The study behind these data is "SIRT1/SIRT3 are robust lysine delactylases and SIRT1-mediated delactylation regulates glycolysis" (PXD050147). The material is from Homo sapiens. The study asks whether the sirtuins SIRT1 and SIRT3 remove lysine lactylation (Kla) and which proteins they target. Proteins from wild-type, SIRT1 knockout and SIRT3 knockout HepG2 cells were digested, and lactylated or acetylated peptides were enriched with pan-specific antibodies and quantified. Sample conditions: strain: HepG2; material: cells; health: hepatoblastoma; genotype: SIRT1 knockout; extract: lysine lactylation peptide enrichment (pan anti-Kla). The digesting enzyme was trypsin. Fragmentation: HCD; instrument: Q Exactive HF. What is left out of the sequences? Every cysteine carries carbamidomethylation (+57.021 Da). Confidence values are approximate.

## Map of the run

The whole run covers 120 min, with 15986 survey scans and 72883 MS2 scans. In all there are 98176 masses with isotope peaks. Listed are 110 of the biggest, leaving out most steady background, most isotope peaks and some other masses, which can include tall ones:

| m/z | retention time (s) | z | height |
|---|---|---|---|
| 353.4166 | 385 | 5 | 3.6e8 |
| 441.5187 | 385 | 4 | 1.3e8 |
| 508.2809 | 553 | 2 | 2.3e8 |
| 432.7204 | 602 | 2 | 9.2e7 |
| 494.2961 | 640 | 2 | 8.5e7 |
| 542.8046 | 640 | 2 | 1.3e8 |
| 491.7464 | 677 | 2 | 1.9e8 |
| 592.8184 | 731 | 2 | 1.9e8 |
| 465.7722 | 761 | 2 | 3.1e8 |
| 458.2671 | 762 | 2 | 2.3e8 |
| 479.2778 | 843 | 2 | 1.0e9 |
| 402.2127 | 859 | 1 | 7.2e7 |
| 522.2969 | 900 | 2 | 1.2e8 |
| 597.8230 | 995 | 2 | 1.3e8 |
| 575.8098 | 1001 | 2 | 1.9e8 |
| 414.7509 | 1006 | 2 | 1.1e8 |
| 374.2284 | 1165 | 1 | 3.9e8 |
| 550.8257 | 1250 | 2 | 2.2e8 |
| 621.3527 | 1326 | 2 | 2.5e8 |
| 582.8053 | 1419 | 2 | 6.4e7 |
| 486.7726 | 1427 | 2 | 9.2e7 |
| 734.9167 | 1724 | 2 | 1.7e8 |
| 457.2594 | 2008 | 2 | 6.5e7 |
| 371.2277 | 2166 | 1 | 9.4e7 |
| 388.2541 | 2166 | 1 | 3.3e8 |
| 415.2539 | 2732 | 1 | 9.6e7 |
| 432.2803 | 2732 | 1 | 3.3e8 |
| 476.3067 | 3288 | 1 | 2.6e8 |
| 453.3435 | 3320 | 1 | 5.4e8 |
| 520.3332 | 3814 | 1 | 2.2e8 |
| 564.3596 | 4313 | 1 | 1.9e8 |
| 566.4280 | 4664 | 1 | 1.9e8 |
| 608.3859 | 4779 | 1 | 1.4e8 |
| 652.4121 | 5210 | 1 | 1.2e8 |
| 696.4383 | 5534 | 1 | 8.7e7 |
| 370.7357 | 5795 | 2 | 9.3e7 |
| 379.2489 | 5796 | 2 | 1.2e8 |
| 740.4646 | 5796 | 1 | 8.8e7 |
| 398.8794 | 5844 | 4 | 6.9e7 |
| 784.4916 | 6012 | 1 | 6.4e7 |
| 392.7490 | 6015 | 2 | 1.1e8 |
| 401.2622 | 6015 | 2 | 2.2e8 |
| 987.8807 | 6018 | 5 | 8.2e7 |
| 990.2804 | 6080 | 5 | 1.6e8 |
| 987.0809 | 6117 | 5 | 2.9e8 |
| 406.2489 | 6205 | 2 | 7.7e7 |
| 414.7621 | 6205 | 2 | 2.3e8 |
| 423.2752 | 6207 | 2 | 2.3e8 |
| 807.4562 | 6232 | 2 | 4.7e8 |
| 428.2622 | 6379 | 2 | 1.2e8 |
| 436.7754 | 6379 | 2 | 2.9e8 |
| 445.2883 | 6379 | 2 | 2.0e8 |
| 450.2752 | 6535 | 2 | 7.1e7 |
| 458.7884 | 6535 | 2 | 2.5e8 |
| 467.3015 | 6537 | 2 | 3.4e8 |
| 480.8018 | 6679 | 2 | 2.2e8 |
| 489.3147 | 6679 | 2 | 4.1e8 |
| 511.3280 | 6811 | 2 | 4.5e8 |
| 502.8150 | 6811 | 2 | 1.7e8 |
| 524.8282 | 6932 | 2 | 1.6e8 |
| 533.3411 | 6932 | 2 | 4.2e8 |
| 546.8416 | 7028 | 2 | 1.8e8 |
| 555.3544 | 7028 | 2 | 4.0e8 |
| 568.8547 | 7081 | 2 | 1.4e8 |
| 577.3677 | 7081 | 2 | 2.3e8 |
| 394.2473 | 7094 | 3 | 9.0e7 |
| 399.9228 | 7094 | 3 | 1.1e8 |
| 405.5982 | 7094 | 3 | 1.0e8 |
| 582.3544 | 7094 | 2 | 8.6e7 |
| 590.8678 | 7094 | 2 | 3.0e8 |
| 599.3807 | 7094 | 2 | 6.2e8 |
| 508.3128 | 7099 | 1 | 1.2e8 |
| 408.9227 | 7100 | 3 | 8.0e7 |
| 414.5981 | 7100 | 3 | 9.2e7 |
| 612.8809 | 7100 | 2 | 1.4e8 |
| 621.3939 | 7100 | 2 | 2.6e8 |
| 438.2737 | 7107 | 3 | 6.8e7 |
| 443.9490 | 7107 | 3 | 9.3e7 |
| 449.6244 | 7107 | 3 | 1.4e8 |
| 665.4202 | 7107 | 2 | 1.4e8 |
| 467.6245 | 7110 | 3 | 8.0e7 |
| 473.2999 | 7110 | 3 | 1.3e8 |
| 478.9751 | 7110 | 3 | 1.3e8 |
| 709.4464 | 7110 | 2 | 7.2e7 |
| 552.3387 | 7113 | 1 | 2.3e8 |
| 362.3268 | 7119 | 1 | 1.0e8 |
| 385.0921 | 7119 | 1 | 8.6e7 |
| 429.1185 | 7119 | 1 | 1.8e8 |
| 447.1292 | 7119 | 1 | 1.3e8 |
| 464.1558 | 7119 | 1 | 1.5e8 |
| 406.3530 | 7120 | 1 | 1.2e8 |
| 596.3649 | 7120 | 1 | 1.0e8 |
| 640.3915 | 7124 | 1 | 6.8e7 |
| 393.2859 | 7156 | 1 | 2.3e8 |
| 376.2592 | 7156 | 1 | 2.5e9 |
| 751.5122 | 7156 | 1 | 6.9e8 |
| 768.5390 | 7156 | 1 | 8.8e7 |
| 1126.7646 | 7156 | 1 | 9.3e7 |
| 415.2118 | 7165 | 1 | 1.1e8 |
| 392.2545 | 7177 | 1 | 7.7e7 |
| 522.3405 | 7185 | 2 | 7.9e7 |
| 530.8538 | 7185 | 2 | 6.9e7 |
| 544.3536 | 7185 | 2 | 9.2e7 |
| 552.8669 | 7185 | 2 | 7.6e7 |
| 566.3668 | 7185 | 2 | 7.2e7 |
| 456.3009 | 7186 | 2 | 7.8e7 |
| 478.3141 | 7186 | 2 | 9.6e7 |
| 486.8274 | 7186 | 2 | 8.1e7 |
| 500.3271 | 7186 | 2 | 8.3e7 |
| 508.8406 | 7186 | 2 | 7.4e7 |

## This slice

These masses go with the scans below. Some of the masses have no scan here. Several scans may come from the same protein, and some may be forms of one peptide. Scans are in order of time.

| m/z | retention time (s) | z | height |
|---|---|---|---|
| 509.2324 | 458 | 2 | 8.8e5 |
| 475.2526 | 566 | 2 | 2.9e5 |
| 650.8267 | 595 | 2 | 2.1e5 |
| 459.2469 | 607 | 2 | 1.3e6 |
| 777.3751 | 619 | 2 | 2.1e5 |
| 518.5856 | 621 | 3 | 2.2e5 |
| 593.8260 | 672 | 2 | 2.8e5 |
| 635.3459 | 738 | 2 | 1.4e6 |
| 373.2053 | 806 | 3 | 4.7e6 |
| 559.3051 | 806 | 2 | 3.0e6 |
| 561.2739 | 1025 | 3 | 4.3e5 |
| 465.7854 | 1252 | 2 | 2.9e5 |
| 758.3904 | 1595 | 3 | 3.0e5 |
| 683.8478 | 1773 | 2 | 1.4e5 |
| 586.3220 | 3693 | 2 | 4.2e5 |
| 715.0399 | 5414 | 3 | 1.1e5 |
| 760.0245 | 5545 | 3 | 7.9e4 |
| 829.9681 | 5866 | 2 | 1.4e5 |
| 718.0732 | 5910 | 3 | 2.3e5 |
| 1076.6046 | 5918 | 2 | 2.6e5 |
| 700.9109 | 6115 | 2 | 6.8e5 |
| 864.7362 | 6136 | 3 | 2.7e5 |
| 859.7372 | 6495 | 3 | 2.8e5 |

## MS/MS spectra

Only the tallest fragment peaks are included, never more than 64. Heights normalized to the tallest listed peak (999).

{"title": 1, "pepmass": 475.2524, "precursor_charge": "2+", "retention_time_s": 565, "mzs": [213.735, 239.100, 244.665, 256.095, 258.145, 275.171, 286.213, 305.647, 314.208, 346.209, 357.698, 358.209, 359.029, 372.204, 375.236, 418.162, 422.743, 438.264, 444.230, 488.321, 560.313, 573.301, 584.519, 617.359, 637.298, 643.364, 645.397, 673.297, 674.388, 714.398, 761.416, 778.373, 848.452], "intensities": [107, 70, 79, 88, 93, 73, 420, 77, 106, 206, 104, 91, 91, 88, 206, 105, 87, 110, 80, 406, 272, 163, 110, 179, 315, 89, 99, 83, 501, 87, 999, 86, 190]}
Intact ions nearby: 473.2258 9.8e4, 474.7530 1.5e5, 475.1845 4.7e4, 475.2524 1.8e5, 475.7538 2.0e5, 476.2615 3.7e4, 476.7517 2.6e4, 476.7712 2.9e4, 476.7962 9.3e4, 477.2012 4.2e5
What each peak is:
m/z 375.236: y2 +K(lac)R
m/z 488.321: y3 +I
m/z 617.359: y4 +E
m/z 674.388: y5 +G
m/z 761.416: y6 +S
m/z 848.452: y7 +S
m/z 358.209: y2-NH3
m/z 372.204: y6-H2O++
m/z 286.213: int. IK(lac)-CO
m/z 314.208: int. IK(lac)
Sequence: TSSGEIK(lac)R, probability 90%
Source protein: Zinc finger protein 592 (ZNF592, Q92610) (or a close relative)

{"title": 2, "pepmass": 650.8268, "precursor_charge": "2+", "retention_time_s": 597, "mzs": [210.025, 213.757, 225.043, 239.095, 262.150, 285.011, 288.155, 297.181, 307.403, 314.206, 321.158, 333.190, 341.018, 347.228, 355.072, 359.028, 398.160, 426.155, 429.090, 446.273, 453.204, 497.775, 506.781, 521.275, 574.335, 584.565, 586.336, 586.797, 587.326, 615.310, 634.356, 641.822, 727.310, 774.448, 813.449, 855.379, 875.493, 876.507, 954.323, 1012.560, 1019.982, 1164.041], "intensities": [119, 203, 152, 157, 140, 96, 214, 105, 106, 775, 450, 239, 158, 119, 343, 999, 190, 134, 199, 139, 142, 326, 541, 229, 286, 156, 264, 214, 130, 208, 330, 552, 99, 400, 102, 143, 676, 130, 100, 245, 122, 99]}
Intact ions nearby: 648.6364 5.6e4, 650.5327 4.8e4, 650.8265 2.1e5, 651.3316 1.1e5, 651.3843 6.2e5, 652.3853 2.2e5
What each peak is:
m/z 262.150: y2 +SR
m/z 333.190: y3 +A
m/z 446.273: y4 +L
m/z 574.335: y5 +Q
m/z 774.448: y6 +K(lac)
m/z 875.493: y7 +T
m/z 1012.560: y8 +H
m/z 506.781: y8++
m/z 586.797: y9++ +C
m/z 615.310: y10++ +G
m/z 426.155: b4
m/z 727.310: b6 +TK(lac)
m/z 855.379: b7 +Q
m/z 497.775: y8-H2O++
m/z 398.160: a4
m/z 641.822: parent-H2O++
Sequence: AGCHTK(lac)QLASR, probability 90%
Source protein: RING finger protein 214 (RNF214, Q8ND24)

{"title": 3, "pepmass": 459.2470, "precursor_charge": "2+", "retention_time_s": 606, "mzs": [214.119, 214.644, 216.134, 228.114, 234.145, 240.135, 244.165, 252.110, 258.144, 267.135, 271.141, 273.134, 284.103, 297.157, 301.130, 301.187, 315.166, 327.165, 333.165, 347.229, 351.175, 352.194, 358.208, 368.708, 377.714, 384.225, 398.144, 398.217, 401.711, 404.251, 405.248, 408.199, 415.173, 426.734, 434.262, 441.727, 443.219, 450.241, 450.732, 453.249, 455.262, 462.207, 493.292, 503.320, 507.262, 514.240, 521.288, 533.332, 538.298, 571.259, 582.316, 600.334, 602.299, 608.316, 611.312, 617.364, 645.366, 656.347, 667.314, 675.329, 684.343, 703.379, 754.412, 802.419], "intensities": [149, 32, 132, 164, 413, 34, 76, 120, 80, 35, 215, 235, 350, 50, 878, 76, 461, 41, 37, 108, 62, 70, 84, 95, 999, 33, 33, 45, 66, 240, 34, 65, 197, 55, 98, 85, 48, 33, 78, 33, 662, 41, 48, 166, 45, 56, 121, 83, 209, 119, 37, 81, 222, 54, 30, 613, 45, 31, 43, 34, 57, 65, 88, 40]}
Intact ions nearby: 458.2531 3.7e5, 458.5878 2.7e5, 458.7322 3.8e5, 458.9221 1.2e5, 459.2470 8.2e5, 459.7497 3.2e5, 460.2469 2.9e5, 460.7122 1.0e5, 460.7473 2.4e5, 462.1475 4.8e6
What each peak is:
m/z 234.145: y2 +SK
m/z 347.229: y3 +L
m/z 404.251: y4 +G
m/z 503.320: y5 +V
m/z 617.364: y6 +N
m/z 377.714: y7++ +H
m/z 301.130: b2 +YH
m/z 415.173: b3 +N
m/z 514.240: b4 +V
m/z 571.259: b5 +G
m/z 684.343: b6 +L
m/z 216.134: y2-H2O
m/z 600.334: y6-NH3
m/z 368.708: y7-H2O++
m/z 398.144: b3-NH3
m/z 667.314: b6-NH3
m/z 273.134: a2
m/z 656.347: a6
m/z 450.241: parent-H2O++
m/z 450.732: parent-NH3++
m/z 214.119: int. NV
m/z 240.135: int. GLS-H2O
m/z 252.110: int. HN
m/z 258.144: int. GLS
m/z 271.141: int. NVG
m/z 351.175: int. HNV
m/z 384.225: int. NVGL
m/z 408.199: int. HNVG
Sequence: YHNVGLSK, probability 99%
Source protein: Heterogeneous nuclear ribonucleoprotein D0 (HNRNPD, Q14103)

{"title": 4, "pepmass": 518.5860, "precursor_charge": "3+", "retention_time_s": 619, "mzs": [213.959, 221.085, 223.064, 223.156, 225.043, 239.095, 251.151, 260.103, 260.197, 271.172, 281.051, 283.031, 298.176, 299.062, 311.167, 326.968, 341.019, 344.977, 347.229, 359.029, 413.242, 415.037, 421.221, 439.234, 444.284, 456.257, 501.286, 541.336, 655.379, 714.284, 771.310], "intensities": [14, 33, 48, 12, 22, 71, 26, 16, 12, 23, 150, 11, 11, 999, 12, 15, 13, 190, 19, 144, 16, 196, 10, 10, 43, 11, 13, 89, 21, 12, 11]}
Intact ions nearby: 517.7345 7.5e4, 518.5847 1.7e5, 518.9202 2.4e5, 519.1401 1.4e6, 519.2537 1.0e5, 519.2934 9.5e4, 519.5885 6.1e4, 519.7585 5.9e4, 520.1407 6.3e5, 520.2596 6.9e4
What each peak is:
m/z 347.229: y2 +K(lac)K
m/z 444.284: y3 +P
m/z 541.336: y4 +P
m/z 271.172: y4++
m/z 655.379: y5 +N
m/z 251.151: b2 +HL
m/z 439.234: b4 +ST
m/z 714.284: b6 +CD
m/z 771.310: b7 +G
m/z 421.221: b4-H2O
m/z 223.156: a2
Sequence: HLSTCDGQNPPK(lac)K, probability 40% / none of these, probability 60%
Source protein: NF-kappa-B-repressing factor (NKRF, O15226), if the peptide is right

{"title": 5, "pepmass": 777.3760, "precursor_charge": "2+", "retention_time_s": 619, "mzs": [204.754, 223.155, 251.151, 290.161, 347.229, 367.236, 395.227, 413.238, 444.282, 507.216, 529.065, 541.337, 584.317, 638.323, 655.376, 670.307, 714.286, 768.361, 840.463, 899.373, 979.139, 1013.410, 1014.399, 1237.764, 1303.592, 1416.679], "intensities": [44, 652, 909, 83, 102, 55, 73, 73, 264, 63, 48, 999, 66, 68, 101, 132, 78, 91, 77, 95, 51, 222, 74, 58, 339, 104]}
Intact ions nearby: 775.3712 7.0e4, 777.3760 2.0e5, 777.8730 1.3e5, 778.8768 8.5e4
What each peak is:
m/z 347.229: y2 +K(lac)K
m/z 444.282: y3 +P
m/z 541.337: y4 +P
m/z 655.376: y5 +N
m/z 840.463: y7 +GQ
m/z 1303.592: y11
m/z 1416.679: y12 +L
m/z 251.151: b2 +HL
m/z 714.286: b6
m/z 899.373: b8 +GQ
m/z 1013.410: b9 +N
m/z 507.216: b9++
m/z 223.155: a2
m/z 768.361: parent-H2O++
m/z 395.227: int. PPK(lac)
Sequence: HLSTCDGQNPPK(lac)K, probability 90%
Source protein: NF-kappa-B-repressing factor (NKRF, O15226)

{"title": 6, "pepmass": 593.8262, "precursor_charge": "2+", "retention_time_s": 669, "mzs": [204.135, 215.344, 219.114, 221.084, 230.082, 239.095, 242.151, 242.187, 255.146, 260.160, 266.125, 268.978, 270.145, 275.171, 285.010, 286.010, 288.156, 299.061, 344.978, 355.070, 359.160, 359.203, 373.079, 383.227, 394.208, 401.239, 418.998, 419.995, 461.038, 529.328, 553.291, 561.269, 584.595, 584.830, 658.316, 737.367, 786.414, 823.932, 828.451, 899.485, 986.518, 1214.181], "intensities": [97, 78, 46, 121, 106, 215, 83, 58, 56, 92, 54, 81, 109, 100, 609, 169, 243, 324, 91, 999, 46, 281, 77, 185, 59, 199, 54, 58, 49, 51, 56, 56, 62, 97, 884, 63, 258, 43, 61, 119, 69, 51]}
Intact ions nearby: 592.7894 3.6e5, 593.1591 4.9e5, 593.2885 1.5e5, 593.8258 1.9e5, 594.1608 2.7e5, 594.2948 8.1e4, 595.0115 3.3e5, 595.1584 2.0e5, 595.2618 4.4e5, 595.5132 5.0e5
What each peak is:
m/z 359.203: y3 +SPR
m/z 561.269: y5 +SD
m/z 658.316: y6 +P
m/z 786.414: y7 +K
m/z 899.485: y8 +I
m/z 986.518: y9 +S
m/z 288.156: b2 +K(lac)S
m/z 401.239: b3 +I
m/z 529.328: b4 +K
m/z 828.451: b7 +PSD
m/z 255.146: y2-NH3
m/z 270.145: b2-H2O
m/z 383.227: b3-H2O
m/z 260.160: a2
m/z 584.830: parent-H2O++
m/z 242.187: int. IK
Sequence: K(lac)SIKPSDSPR, probability 90%
Source protein: Zinc finger protein 592 (ZNF592, Q92610)

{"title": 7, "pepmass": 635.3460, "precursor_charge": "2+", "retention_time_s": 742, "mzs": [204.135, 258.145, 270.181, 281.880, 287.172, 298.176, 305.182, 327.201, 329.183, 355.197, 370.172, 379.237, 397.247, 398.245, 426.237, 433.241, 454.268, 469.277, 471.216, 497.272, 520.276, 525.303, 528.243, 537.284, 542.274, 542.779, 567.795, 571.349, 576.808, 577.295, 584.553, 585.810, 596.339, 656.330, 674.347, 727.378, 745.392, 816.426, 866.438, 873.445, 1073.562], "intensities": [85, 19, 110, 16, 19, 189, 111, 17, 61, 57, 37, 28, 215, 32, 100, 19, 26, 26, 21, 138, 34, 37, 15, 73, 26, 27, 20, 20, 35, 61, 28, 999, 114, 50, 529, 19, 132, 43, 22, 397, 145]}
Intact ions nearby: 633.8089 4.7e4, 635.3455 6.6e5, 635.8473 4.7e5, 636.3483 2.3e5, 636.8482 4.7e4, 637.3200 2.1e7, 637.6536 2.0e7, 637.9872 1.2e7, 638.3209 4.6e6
What each peak is:
m/z 204.135: y2 +GK
m/z 305.182: y3 +T
m/z 433.241: y4 +Q
m/z 520.276: y5 +S
m/z 577.295: y6 +G
m/z 674.347: y7 +P
m/z 745.392: y8 +A
m/z 816.426: y9 +A
m/z 873.445: y10 +G
m/z 1073.562: y11 +K(lac)
m/z 537.284: y11++
m/z 585.810: y12++ +P
m/z 397.247: b3 +VPK(lac)
m/z 454.268: b4 +G
m/z 525.303: b5 +A
m/z 596.339: b6 +A
m/z 287.172: y3-H2O
m/z 656.330: y7-H2O
m/z 727.378: y8-H2O
m/z 576.808: y12-H2O++
m/z 379.237: b3-H2O
m/z 258.145: int. K(lac)G
m/z 270.181: int. PK(lac)-CO
m/z 298.176: int. PK(lac)
m/z 329.183: int. K(lac)GA
m/z 355.197: int. PK(lac)G
m/z 370.172: int. PGSQ
m/z 426.237: int. PK(lac)GA
m/z 497.272: int. PK(lac)GAA
m/z 528.243: int. PGSQTG
Sequence: VPK(lac)GAAPGSQTGK, probability 90%
Source protein: Zinc finger protein 592 (ZNF592, Q92610)

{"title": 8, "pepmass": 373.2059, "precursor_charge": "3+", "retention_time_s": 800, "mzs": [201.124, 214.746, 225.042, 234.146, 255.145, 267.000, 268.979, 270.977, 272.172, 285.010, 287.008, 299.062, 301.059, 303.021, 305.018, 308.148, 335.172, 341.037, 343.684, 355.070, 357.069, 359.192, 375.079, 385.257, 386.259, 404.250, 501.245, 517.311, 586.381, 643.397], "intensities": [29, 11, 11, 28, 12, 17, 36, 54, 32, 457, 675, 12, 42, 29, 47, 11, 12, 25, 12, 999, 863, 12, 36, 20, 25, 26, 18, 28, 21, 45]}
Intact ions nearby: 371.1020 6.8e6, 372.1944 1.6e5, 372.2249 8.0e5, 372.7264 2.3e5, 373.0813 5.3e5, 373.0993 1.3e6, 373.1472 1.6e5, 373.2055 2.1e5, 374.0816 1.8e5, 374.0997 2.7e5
What each peak is:
m/z 234.146: y2 +SK
m/z 404.250: y4 +GL
m/z 501.245: b3 +K(lac)YH
m/z 308.148: b4++ +N
Sequence: K(lac)YHNVGLSK, probability 40% / none of these, probability 60%
Source protein: Heterogeneous nuclear ribonucleoprotein D0 (HNRNPD, Q14103), if the peptide is right

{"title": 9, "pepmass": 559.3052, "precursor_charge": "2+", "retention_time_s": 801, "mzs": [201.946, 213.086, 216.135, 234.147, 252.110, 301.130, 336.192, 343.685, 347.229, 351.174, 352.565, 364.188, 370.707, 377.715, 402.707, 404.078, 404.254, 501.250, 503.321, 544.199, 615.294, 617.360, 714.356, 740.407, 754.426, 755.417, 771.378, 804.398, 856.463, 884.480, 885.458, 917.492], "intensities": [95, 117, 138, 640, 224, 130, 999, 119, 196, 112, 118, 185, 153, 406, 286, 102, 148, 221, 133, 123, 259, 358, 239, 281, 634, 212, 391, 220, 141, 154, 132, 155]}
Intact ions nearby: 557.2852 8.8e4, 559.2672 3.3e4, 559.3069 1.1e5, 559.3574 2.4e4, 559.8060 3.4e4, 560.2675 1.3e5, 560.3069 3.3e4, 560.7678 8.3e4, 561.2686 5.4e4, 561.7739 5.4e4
Relative to scan 3, this peptide measures about 200.12 Da heavier. Recurring here: that scan's y2, y3, y4, y5, y6 and y7++. Shifted by that mass: scan 3's b2 to 501.250 (b3 here), b3 to 615.294 (b4 here), b4 to 714.356 (b5 here), b5 to 771.378 (b6 here), b6 to 884.480 (b7 here).
What each peak is:
m/z 234.147: y2 +SK
m/z 347.229: y3 +L
m/z 404.254: y4 +G
m/z 503.321: y5 +V
m/z 617.360: y6 +N
m/z 754.426: y7 +H
m/z 377.715: y7++
m/z 917.492: y8 +Y
m/z 364.188: b2 +K(lac)Y
m/z 501.250: b3 +H
m/z 615.294: b4 +N
m/z 714.356: b5 +V
m/z 771.378: b6 +G
m/z 884.480: b7 +L
m/z 216.135: y2-H2O
m/z 336.192: a2
m/z 252.110: int. HN
m/z 301.130: int. YH
Sequence: K(lac)YHNVGLSK, probability 75% / none of these, probability 25%
Source protein: Heterogeneous nuclear ribonucleoprotein D0 (HNRNPD, Q14103), if the peptide is right

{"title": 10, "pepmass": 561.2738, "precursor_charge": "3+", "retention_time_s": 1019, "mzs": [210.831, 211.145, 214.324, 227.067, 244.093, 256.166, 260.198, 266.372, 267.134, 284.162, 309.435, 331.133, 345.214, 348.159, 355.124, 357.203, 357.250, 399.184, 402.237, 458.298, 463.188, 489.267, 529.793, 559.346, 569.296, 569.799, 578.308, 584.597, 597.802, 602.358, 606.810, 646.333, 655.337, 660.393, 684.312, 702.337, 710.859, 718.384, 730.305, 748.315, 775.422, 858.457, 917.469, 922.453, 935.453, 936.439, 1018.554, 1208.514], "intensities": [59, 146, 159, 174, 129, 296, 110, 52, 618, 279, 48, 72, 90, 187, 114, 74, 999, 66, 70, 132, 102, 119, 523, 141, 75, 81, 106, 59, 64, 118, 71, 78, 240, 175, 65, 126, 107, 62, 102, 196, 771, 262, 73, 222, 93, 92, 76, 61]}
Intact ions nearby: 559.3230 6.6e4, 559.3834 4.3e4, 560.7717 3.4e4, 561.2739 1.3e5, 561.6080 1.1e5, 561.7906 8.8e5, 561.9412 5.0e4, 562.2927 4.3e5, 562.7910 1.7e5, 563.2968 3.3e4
What each peak is:
m/z 345.214: y3 +PTK
m/z 402.237: y4 +G
m/z 489.267: y5 +S
m/z 602.358: y6 +L
m/z 1018.554: y9 +TK(lac)D
m/z 578.308: y10++ +H
m/z 606.810: y11++ +G
m/z 655.337: y12++ +P
m/z 569.296: y10-H2O++
m/z 569.799: y10-NH3++
m/z 597.802: y11-H2O++
m/z 646.333: y12-H2O++
m/z 710.859: y13-NH3++
m/z 227.067: b2-H2O
m/z 355.124: b3-H2O
Sequence: EDQPGHTK(lac)DLSGPTK, probability 80% / none of these, probability 20%
Source protein: Zinc finger protein 592 (ZNF592, Q92610), if the peptide is right

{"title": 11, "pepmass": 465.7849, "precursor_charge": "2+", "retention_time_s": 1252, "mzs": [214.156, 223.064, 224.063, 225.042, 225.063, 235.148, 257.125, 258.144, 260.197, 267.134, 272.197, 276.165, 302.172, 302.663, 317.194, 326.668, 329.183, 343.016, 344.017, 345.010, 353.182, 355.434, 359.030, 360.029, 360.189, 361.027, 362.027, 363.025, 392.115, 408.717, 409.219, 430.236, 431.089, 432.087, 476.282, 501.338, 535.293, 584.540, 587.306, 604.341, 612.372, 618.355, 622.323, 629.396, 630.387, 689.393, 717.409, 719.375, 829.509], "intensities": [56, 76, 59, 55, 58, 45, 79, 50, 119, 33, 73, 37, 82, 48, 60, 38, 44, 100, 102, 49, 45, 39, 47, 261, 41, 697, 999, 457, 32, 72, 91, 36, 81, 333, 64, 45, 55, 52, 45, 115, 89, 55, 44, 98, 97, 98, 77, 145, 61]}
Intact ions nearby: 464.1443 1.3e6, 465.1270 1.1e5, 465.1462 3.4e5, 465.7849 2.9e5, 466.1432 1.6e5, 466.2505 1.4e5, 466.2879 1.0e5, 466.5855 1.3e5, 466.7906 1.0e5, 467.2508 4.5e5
What each peak is:
m/z 260.197: y2 +LK
m/z 501.338: y4 +QI
m/z 629.396: y5 +Q
m/z 829.509: y6 +K(lac)
m/z 302.172: b2 +TK(lac)
m/z 430.236: b3 +Q
m/z 612.372: y5-NH3
Sequence: TK(lac)QQILK, probability 40% / none of these, probability 60%
Source protein: ATP-dependent RNA helicase DDX54 (DDX54, Q8TDD1), if the peptide is right

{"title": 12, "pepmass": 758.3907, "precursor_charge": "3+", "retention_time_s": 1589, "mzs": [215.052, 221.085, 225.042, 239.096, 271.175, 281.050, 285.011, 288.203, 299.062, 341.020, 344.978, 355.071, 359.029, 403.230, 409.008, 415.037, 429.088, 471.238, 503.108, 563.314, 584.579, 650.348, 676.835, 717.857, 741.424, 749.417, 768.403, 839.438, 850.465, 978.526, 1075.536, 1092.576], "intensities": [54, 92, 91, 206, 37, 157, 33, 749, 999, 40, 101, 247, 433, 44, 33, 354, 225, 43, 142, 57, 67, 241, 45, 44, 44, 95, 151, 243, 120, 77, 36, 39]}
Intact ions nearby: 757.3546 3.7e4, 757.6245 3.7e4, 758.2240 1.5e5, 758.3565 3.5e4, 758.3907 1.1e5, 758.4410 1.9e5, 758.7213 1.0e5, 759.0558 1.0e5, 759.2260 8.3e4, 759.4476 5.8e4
What each peak is:
m/z 563.314: y4
m/z 650.348: y5 +S
m/z 749.417: y6 +V
m/z 850.465: y7 +T
m/z 978.526: y9 +GA
m/z 1092.576: y10 +N
m/z 717.857: y14++
m/z 768.403: b8
m/z 839.438: b9 +A
m/z 676.835: b15++
m/z 1075.536: y10-NH3
Sequence: RPVSGVGDAPGTSNGATVSSTK(lac)R, probability 40% / none of these, probability 60%
Source protein: Zinc finger protein 592 (ZNF592, Q92610), if the peptide is right

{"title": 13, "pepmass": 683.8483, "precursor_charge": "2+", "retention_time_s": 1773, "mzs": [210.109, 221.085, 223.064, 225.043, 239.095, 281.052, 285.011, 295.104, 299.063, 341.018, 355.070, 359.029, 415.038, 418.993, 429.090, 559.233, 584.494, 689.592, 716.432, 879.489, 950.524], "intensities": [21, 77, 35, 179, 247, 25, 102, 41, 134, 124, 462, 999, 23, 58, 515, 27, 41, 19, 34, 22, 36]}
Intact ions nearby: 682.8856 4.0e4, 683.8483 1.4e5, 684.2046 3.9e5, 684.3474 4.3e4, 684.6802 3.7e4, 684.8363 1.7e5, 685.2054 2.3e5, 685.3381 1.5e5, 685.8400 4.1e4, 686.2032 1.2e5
What each peak is:
m/z 716.432: y5
m/z 879.489: y6 +Y
m/z 950.524: y7 +A
Sequence: SAEEAYKQQIK(lac), probability 25% / SAEEAYK(lac)QQIK, probability 15% / none of these, probability 60%
Same sequence; the site is what is uncertain.
Source protein: NF-kappa-B-repressing factor (NKRF, O15226), if the peptide is right

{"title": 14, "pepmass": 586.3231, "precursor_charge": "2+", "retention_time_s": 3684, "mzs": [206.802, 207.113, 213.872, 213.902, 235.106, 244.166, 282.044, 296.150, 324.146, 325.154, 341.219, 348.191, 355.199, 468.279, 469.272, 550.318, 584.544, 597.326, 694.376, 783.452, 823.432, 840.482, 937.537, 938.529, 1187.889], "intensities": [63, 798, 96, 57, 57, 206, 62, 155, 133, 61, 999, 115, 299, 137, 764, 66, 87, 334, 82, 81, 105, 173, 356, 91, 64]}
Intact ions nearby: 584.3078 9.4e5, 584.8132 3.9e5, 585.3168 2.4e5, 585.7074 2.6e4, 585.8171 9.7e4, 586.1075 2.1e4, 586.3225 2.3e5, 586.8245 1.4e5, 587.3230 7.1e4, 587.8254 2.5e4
What each peak is:
m/z 244.166: y2 +PK
m/z 341.219: y3 +P
m/z 840.482: y7
m/z 937.537: y8 +P
m/z 469.272: y8++
m/z 235.106: b2 +SF
m/z 207.113: a2
m/z 355.199: int. PGK(lac)
m/z 468.279: int. PGK(lac)L
m/z 597.326: int. PGK(lac)LE
m/z 694.376: int. PGK(lac)LEP
Sequence: SFPGK(lac)LEPPK, probability 90%
Source protein: Zinc finger protein 592 (ZNF592, Q92610)

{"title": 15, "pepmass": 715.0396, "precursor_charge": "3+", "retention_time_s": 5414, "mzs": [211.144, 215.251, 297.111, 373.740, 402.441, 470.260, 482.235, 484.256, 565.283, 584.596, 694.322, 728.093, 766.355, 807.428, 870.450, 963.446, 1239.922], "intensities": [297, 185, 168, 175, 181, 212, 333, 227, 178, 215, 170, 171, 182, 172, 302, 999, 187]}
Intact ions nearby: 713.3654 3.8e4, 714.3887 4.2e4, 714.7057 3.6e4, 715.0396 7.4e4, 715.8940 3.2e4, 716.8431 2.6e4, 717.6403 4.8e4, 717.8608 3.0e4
What each peak is:
m/z 565.283: y4
m/z 694.322: y5 +E
m/z 963.446: y8 +PTA
m/z 482.235: y8++
m/z 870.450: b8
m/z 484.256: b9++ +P
m/z 211.144: int. IP
Sequence: FGK(lac)HGGTIPIVPTAEFQDR at M+1, probability 40% / none of these, probability 60%
Source protein: Glutamate dehydrogenase 1, mitochondrial (GLUD1, P00367), if the peptide is right

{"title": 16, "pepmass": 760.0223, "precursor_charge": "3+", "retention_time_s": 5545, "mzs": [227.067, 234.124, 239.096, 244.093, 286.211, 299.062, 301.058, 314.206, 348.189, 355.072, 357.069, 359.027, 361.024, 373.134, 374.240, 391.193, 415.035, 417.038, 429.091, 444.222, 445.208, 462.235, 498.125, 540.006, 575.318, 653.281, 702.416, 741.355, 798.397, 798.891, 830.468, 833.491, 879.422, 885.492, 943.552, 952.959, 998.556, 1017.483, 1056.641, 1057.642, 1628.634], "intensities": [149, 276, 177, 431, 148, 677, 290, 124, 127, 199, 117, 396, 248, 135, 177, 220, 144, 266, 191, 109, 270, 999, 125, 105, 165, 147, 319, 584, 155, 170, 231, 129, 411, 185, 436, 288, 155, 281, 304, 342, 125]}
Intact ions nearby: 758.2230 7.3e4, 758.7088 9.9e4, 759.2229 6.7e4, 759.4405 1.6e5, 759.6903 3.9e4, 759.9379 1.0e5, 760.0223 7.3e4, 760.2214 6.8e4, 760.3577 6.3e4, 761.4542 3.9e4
What each peak is:
m/z 391.193: y3 +SER
m/z 653.281: y5 +FD
m/z 741.355: y11++
m/z 879.422: y13++ +YI
m/z 952.959: y14++ +F
m/z 1017.483: y15++ +E
m/z 244.093: b2 +DQ
m/z 373.134: b3 +E
m/z 227.067: b2-NH3
Sequence: DQEFYIPYRPK(lac)DFDSER at M+1, probability 40% / none of these, probability 60%
Source protein: ATP-dependent RNA helicase DDX54 (DDX54, Q8TDD1), if the peptide is right

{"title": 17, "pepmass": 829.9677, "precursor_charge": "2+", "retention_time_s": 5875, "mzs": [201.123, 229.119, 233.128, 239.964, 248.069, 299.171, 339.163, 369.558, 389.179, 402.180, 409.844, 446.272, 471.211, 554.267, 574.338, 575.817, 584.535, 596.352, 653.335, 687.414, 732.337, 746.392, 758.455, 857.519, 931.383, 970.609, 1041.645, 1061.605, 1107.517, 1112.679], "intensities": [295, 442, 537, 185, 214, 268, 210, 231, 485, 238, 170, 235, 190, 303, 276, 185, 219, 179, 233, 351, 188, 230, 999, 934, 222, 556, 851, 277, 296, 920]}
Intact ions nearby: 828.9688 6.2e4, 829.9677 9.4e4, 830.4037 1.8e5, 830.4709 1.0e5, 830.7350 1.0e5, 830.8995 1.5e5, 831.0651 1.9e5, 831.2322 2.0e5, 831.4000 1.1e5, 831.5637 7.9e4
What each peak is:
m/z 446.272: y3 +AK(lac)R
m/z 574.338: y4 +Q
m/z 687.414: y5 +L
m/z 758.455: y6 +A
m/z 857.519: y7 +V
m/z 970.609: y8 +L
m/z 1041.645: y9 +A
m/z 1112.679: y10 +A
m/z 201.123: b2 +LS
m/z 248.069: int. SC
m/z 402.180: int. CVAA
Sequence: LSSCVAALVALQAK(lac)R, probability 90%
Source protein: Zinc finger protein 592 (ZNF592, Q92610)

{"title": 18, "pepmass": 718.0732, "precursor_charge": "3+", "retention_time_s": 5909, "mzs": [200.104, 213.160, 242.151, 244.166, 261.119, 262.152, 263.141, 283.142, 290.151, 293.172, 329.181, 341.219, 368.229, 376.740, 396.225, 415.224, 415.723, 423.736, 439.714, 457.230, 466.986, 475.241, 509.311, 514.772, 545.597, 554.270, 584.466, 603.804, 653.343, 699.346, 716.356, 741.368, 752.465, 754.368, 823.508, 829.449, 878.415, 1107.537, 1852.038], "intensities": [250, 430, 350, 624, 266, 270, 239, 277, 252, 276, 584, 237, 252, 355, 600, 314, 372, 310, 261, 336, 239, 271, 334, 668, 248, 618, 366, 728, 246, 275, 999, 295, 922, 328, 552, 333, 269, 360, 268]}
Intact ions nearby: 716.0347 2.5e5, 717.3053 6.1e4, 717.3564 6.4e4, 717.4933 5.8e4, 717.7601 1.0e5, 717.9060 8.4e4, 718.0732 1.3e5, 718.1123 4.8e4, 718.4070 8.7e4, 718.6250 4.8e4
What each peak is:
m/z 244.166: y2 +PK
m/z 752.465: y7
m/z 376.740: y7++
m/z 823.508: y8 +A
m/z 329.181: b2 +K(lac)Q
m/z 716.356: b6
m/z 829.449: b7 +L
m/z 415.224: b7++
m/z 514.772: b9++ +QA
m/z 368.229: y7-NH3++
m/z 283.142: int. PAN
m/z 341.219: int. NLL
m/z 396.225: int. PANL
m/z 509.311: int. PANLL
Sequence: K(lac)QQSTALQASTLAPANLLPK, probability 40% / none of these, probability 60%
Source protein: Zinc finger protein 592 (ZNF592, Q92610), if the peptide is right

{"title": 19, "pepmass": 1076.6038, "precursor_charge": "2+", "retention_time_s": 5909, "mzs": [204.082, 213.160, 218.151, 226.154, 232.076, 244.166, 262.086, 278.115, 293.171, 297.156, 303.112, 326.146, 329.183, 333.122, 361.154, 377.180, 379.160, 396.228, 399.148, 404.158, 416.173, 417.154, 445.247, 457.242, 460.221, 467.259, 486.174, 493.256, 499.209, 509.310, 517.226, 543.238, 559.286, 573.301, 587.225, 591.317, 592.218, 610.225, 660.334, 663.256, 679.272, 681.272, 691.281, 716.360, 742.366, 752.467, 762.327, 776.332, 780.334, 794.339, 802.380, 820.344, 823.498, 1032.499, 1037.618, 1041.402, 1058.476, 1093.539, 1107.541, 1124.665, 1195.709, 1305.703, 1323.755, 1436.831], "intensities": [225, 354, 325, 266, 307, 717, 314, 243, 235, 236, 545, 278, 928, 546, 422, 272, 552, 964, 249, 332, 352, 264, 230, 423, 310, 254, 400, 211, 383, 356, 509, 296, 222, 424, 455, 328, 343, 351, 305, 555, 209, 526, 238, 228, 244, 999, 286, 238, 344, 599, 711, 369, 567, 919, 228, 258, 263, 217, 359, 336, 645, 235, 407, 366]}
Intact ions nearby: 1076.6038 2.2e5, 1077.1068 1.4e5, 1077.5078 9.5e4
What each peak is:
m/z 244.166: y2 +PK
m/z 752.467: y7
m/z 823.498: y8 +A
m/z 1037.618: y10 +TL
m/z 1124.665: y11 +S
m/z 1195.709: y12 +A
m/z 1323.755: y13 +Q
m/z 1436.831: y14 +L
m/z 329.183: b2 +K(lac)Q
m/z 457.242: b3 +Q
m/z 716.360: b6 +STA
m/z 226.154: y2-H2O
m/z 396.228: int. PANL
m/z 509.310: int. PANLL
Sequence: K(lac)QQSTALQASTLAPANLLPK, probability 90%
Source protein: Zinc finger protein 592 (ZNF592, Q92610)

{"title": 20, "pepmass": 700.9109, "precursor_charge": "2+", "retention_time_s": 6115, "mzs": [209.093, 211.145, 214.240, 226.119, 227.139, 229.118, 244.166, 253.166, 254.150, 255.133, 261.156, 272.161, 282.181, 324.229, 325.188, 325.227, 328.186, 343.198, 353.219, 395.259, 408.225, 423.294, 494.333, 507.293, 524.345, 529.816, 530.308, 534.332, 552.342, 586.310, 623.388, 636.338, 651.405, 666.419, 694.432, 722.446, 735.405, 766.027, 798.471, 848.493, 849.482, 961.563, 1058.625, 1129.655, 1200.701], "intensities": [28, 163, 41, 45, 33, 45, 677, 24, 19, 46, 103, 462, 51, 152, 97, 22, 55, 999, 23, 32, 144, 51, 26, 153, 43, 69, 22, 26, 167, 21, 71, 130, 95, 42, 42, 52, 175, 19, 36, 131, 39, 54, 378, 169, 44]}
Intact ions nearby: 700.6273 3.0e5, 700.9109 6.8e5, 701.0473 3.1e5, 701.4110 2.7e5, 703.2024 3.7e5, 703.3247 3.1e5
What each peak is:
m/z 261.156: y2 +NK
m/z 408.225: y3 +F
m/z 507.293: y4 +V
m/z 636.338: y5 +E
m/z 735.405: y6 +V
m/z 848.493: y7 +I
m/z 1058.625: y9 +PL
m/z 529.816: y9++
m/z 1129.655: y10 +A
m/z 1200.701: y11 +A
m/z 272.161: b2 +K(lac)A
m/z 343.198: b3 +A
m/z 666.419: b6 +PLI
m/z 254.150: b2-H2O
m/z 255.133: b2-NH3
m/z 325.188: b3-H2O
m/z 244.166: a2
m/z 211.145: int. PL
m/z 229.118: int. VE
m/z 282.181: int. APL
m/z 324.229: int. PLI
m/z 328.186: int. VEV
m/z 353.219: int. AAPL
m/z 423.294: int. PLIV
m/z 552.342: int. PLIVE
m/z 651.405: int. PLIVEV
Sequence: K(lac)AAPLIVEVFNK, probability 90%
Source protein: Zinc finger protein 592 (ZNF592, Q92610)

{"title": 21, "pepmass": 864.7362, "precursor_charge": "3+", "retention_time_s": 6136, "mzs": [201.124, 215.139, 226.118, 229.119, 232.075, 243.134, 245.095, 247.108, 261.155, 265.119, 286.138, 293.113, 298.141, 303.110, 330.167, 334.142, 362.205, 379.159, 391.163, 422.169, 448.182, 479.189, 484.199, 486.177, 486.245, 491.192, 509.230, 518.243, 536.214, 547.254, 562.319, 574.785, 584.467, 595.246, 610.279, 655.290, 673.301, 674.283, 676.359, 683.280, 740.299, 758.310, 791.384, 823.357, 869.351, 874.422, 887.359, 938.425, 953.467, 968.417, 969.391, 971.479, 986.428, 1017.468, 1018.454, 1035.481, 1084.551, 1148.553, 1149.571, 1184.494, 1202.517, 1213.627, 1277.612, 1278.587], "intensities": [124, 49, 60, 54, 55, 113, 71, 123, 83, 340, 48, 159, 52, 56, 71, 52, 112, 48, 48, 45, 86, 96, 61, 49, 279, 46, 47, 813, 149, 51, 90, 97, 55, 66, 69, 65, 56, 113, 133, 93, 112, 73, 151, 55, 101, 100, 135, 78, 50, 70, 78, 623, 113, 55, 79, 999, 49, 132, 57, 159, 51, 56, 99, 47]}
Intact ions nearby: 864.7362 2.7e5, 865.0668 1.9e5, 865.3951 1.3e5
What each peak is:
m/z 261.155: y2 +NK
m/z 362.205: y3 +T
m/z 562.319: y4 +K(lac)
m/z 676.359: y5 +N
m/z 791.384: y6 +D
m/z 938.425: y7 +M(ox)
m/z 1035.481: y8 +P
m/z 518.243: y8++
m/z 1148.553: y9 +L
m/z 574.785: y9++
m/z 1277.612: y10 +E
m/z 293.113: b2 +EY
m/z 758.310: b7
m/z 887.359: b8 +E
m/z 986.428: b9 +V
m/z 1202.517: b11 +ES
m/z 330.167: y5-NH3++
m/z 874.422: y7-CH4SO
m/z 971.479: y8-CH4SO
m/z 1017.468: y8-H2O
m/z 1018.454: y8-NH3
m/z 486.245: y8-CH4SO++
m/z 509.230: y8-H2O++
m/z 422.169: b3-H2O
m/z 479.189: b4-H2O
m/z 536.214: b5-H2O
m/z 683.280: b6-H2O
m/z 740.299: b7-H2O
m/z 869.351: b8-H2O
m/z 968.417: b9-H2O
m/z 1184.494: b11-H2O
m/z 265.119: a2
m/z 201.124: int. SI
m/z 215.139: int. IE-CO
m/z 229.119: int. EV
m/z 243.134: int. IE
m/z 245.095: int. PM(ox)
m/z 286.138: int. GEV
m/z 334.142: int. FGE
m/z 391.163: int. GFGE
m/z 674.283: int. PM(ox)DNK(lac)
Sequence: EYFGGFGEVESIELPM(ox)DNK(lac)TNK, probability 75% / none of these, probability 25%
Source protein: Heterogeneous nuclear ribonucleoprotein D0 (HNRNPD, Q14103), if the peptide is right

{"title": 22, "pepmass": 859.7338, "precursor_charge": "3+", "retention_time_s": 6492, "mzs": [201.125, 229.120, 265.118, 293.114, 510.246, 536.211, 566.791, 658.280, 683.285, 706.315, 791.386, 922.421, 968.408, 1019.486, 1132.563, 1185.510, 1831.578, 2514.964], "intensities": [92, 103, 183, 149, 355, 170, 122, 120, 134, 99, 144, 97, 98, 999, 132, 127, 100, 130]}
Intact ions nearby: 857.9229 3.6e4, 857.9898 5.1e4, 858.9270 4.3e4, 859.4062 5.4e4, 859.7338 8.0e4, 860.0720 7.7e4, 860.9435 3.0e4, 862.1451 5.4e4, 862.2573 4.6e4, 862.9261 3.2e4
What each peak is:
m/z 791.386: y6
m/z 922.421: y7 +M
m/z 1019.486: y8 +P
m/z 510.246: y8++
m/z 1132.563: y9 +L
m/z 566.791: y9++
m/z 293.114: b2 +EY
m/z 536.211: b5-H2O
m/z 683.285: b6-H2O
m/z 968.408: b9-H2O
m/z 265.118: a2
m/z 201.125: int. SI
m/z 229.120: int. EV
Sequence: EYFGGFGEVESIELPMDNK(lac)TNK at M+1, probability 40% / none of these, probability 60%
Source protein: Heterogeneous nuclear ribonucleoprotein D0 (HNRNPD, Q14103), if the peptide is right

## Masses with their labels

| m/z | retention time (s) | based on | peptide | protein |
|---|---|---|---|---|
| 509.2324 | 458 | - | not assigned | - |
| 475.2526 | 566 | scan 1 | TSSGEIK(lac)R | ZNF592 (or a close relative) |
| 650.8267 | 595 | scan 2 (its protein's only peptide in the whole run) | AGCHTK(lac)QLASR | RNF214 (rests on one peptide) |
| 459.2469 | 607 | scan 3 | YHNVGLSK | HNRNPD |
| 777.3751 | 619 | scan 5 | HLSTCDGQNPPK(lac)K | NKRF |
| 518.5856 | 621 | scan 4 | HLSTCDGQNPPK(lac)K (only a guess) | NKRF, if the peptide is right |
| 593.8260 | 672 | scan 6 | K(lac)SIKPSDSPR | ZNF592 |
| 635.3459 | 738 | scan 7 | VPK(lac)GAAPGSQTGK | ZNF592 |
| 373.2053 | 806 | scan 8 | K(lac)YHNVGLSK (only a guess) | HNRNPD, if the peptide is right |
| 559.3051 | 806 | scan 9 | K(lac)YHNVGLSK (uncertain) | HNRNPD, if the peptide is right |
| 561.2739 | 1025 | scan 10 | EDQPGHTK(lac)DLSGPTK (uncertain) | ZNF592, if the peptide is right |
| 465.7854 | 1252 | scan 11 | TK(lac)QQILK (only a guess) | DDX54, if the peptide is right |
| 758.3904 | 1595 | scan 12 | RPVSGVGDAPGTSNGATVSSTK(lac)R (only a guess) | ZNF592, if the peptide is right |
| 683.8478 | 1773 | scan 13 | SAEEAYKQQIK(lac) (only a guess) | NKRF, if the peptide is right |
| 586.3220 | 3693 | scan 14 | SFPGK(lac)LEPPK | ZNF592 |
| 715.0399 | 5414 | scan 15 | FGK(lac)HGGTIPIVPTAEFQDR at M+1 (only a guess) | GLUD1, if the peptide is right |
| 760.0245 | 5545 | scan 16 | DQEFYIPYRPK(lac)DFDSER at M+1 (only a guess) | DDX54, if the peptide is right |
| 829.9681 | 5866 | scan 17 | LSSCVAALVALQAK(lac)R | ZNF592 |
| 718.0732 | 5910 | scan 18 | K(lac)QQSTALQASTLAPANLLPK (only a guess) | ZNF592, if the peptide is right |
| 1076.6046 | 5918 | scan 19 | K(lac)QQSTALQASTLAPANLLPK | ZNF592 |
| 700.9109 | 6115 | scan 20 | K(lac)AAPLIVEVFNK | ZNF592 |
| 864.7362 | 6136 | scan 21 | EYFGGFGEVESIELPM(ox)DNK(lac)TNK (uncertain) | HNRNPD, if the peptide is right |
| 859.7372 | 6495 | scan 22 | EYFGGFGEVESIELPMDNK(lac)TNK at M+1 (only a guess) | HNRNPD, if the peptide is right |

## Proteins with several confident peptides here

- Scans 1, 6, 7, 14, 17, 19 and 20: 7 peptides of Zinc finger protein 592 (ZNF592, Q92610). These scans cover residues 122-131, 281-295, 341-350, 382-389, 469-501 and 546-557 of its 1267 residues. 1 of the peptides could also come from a close relative. Scans 10, 12 and 18 may belong here too.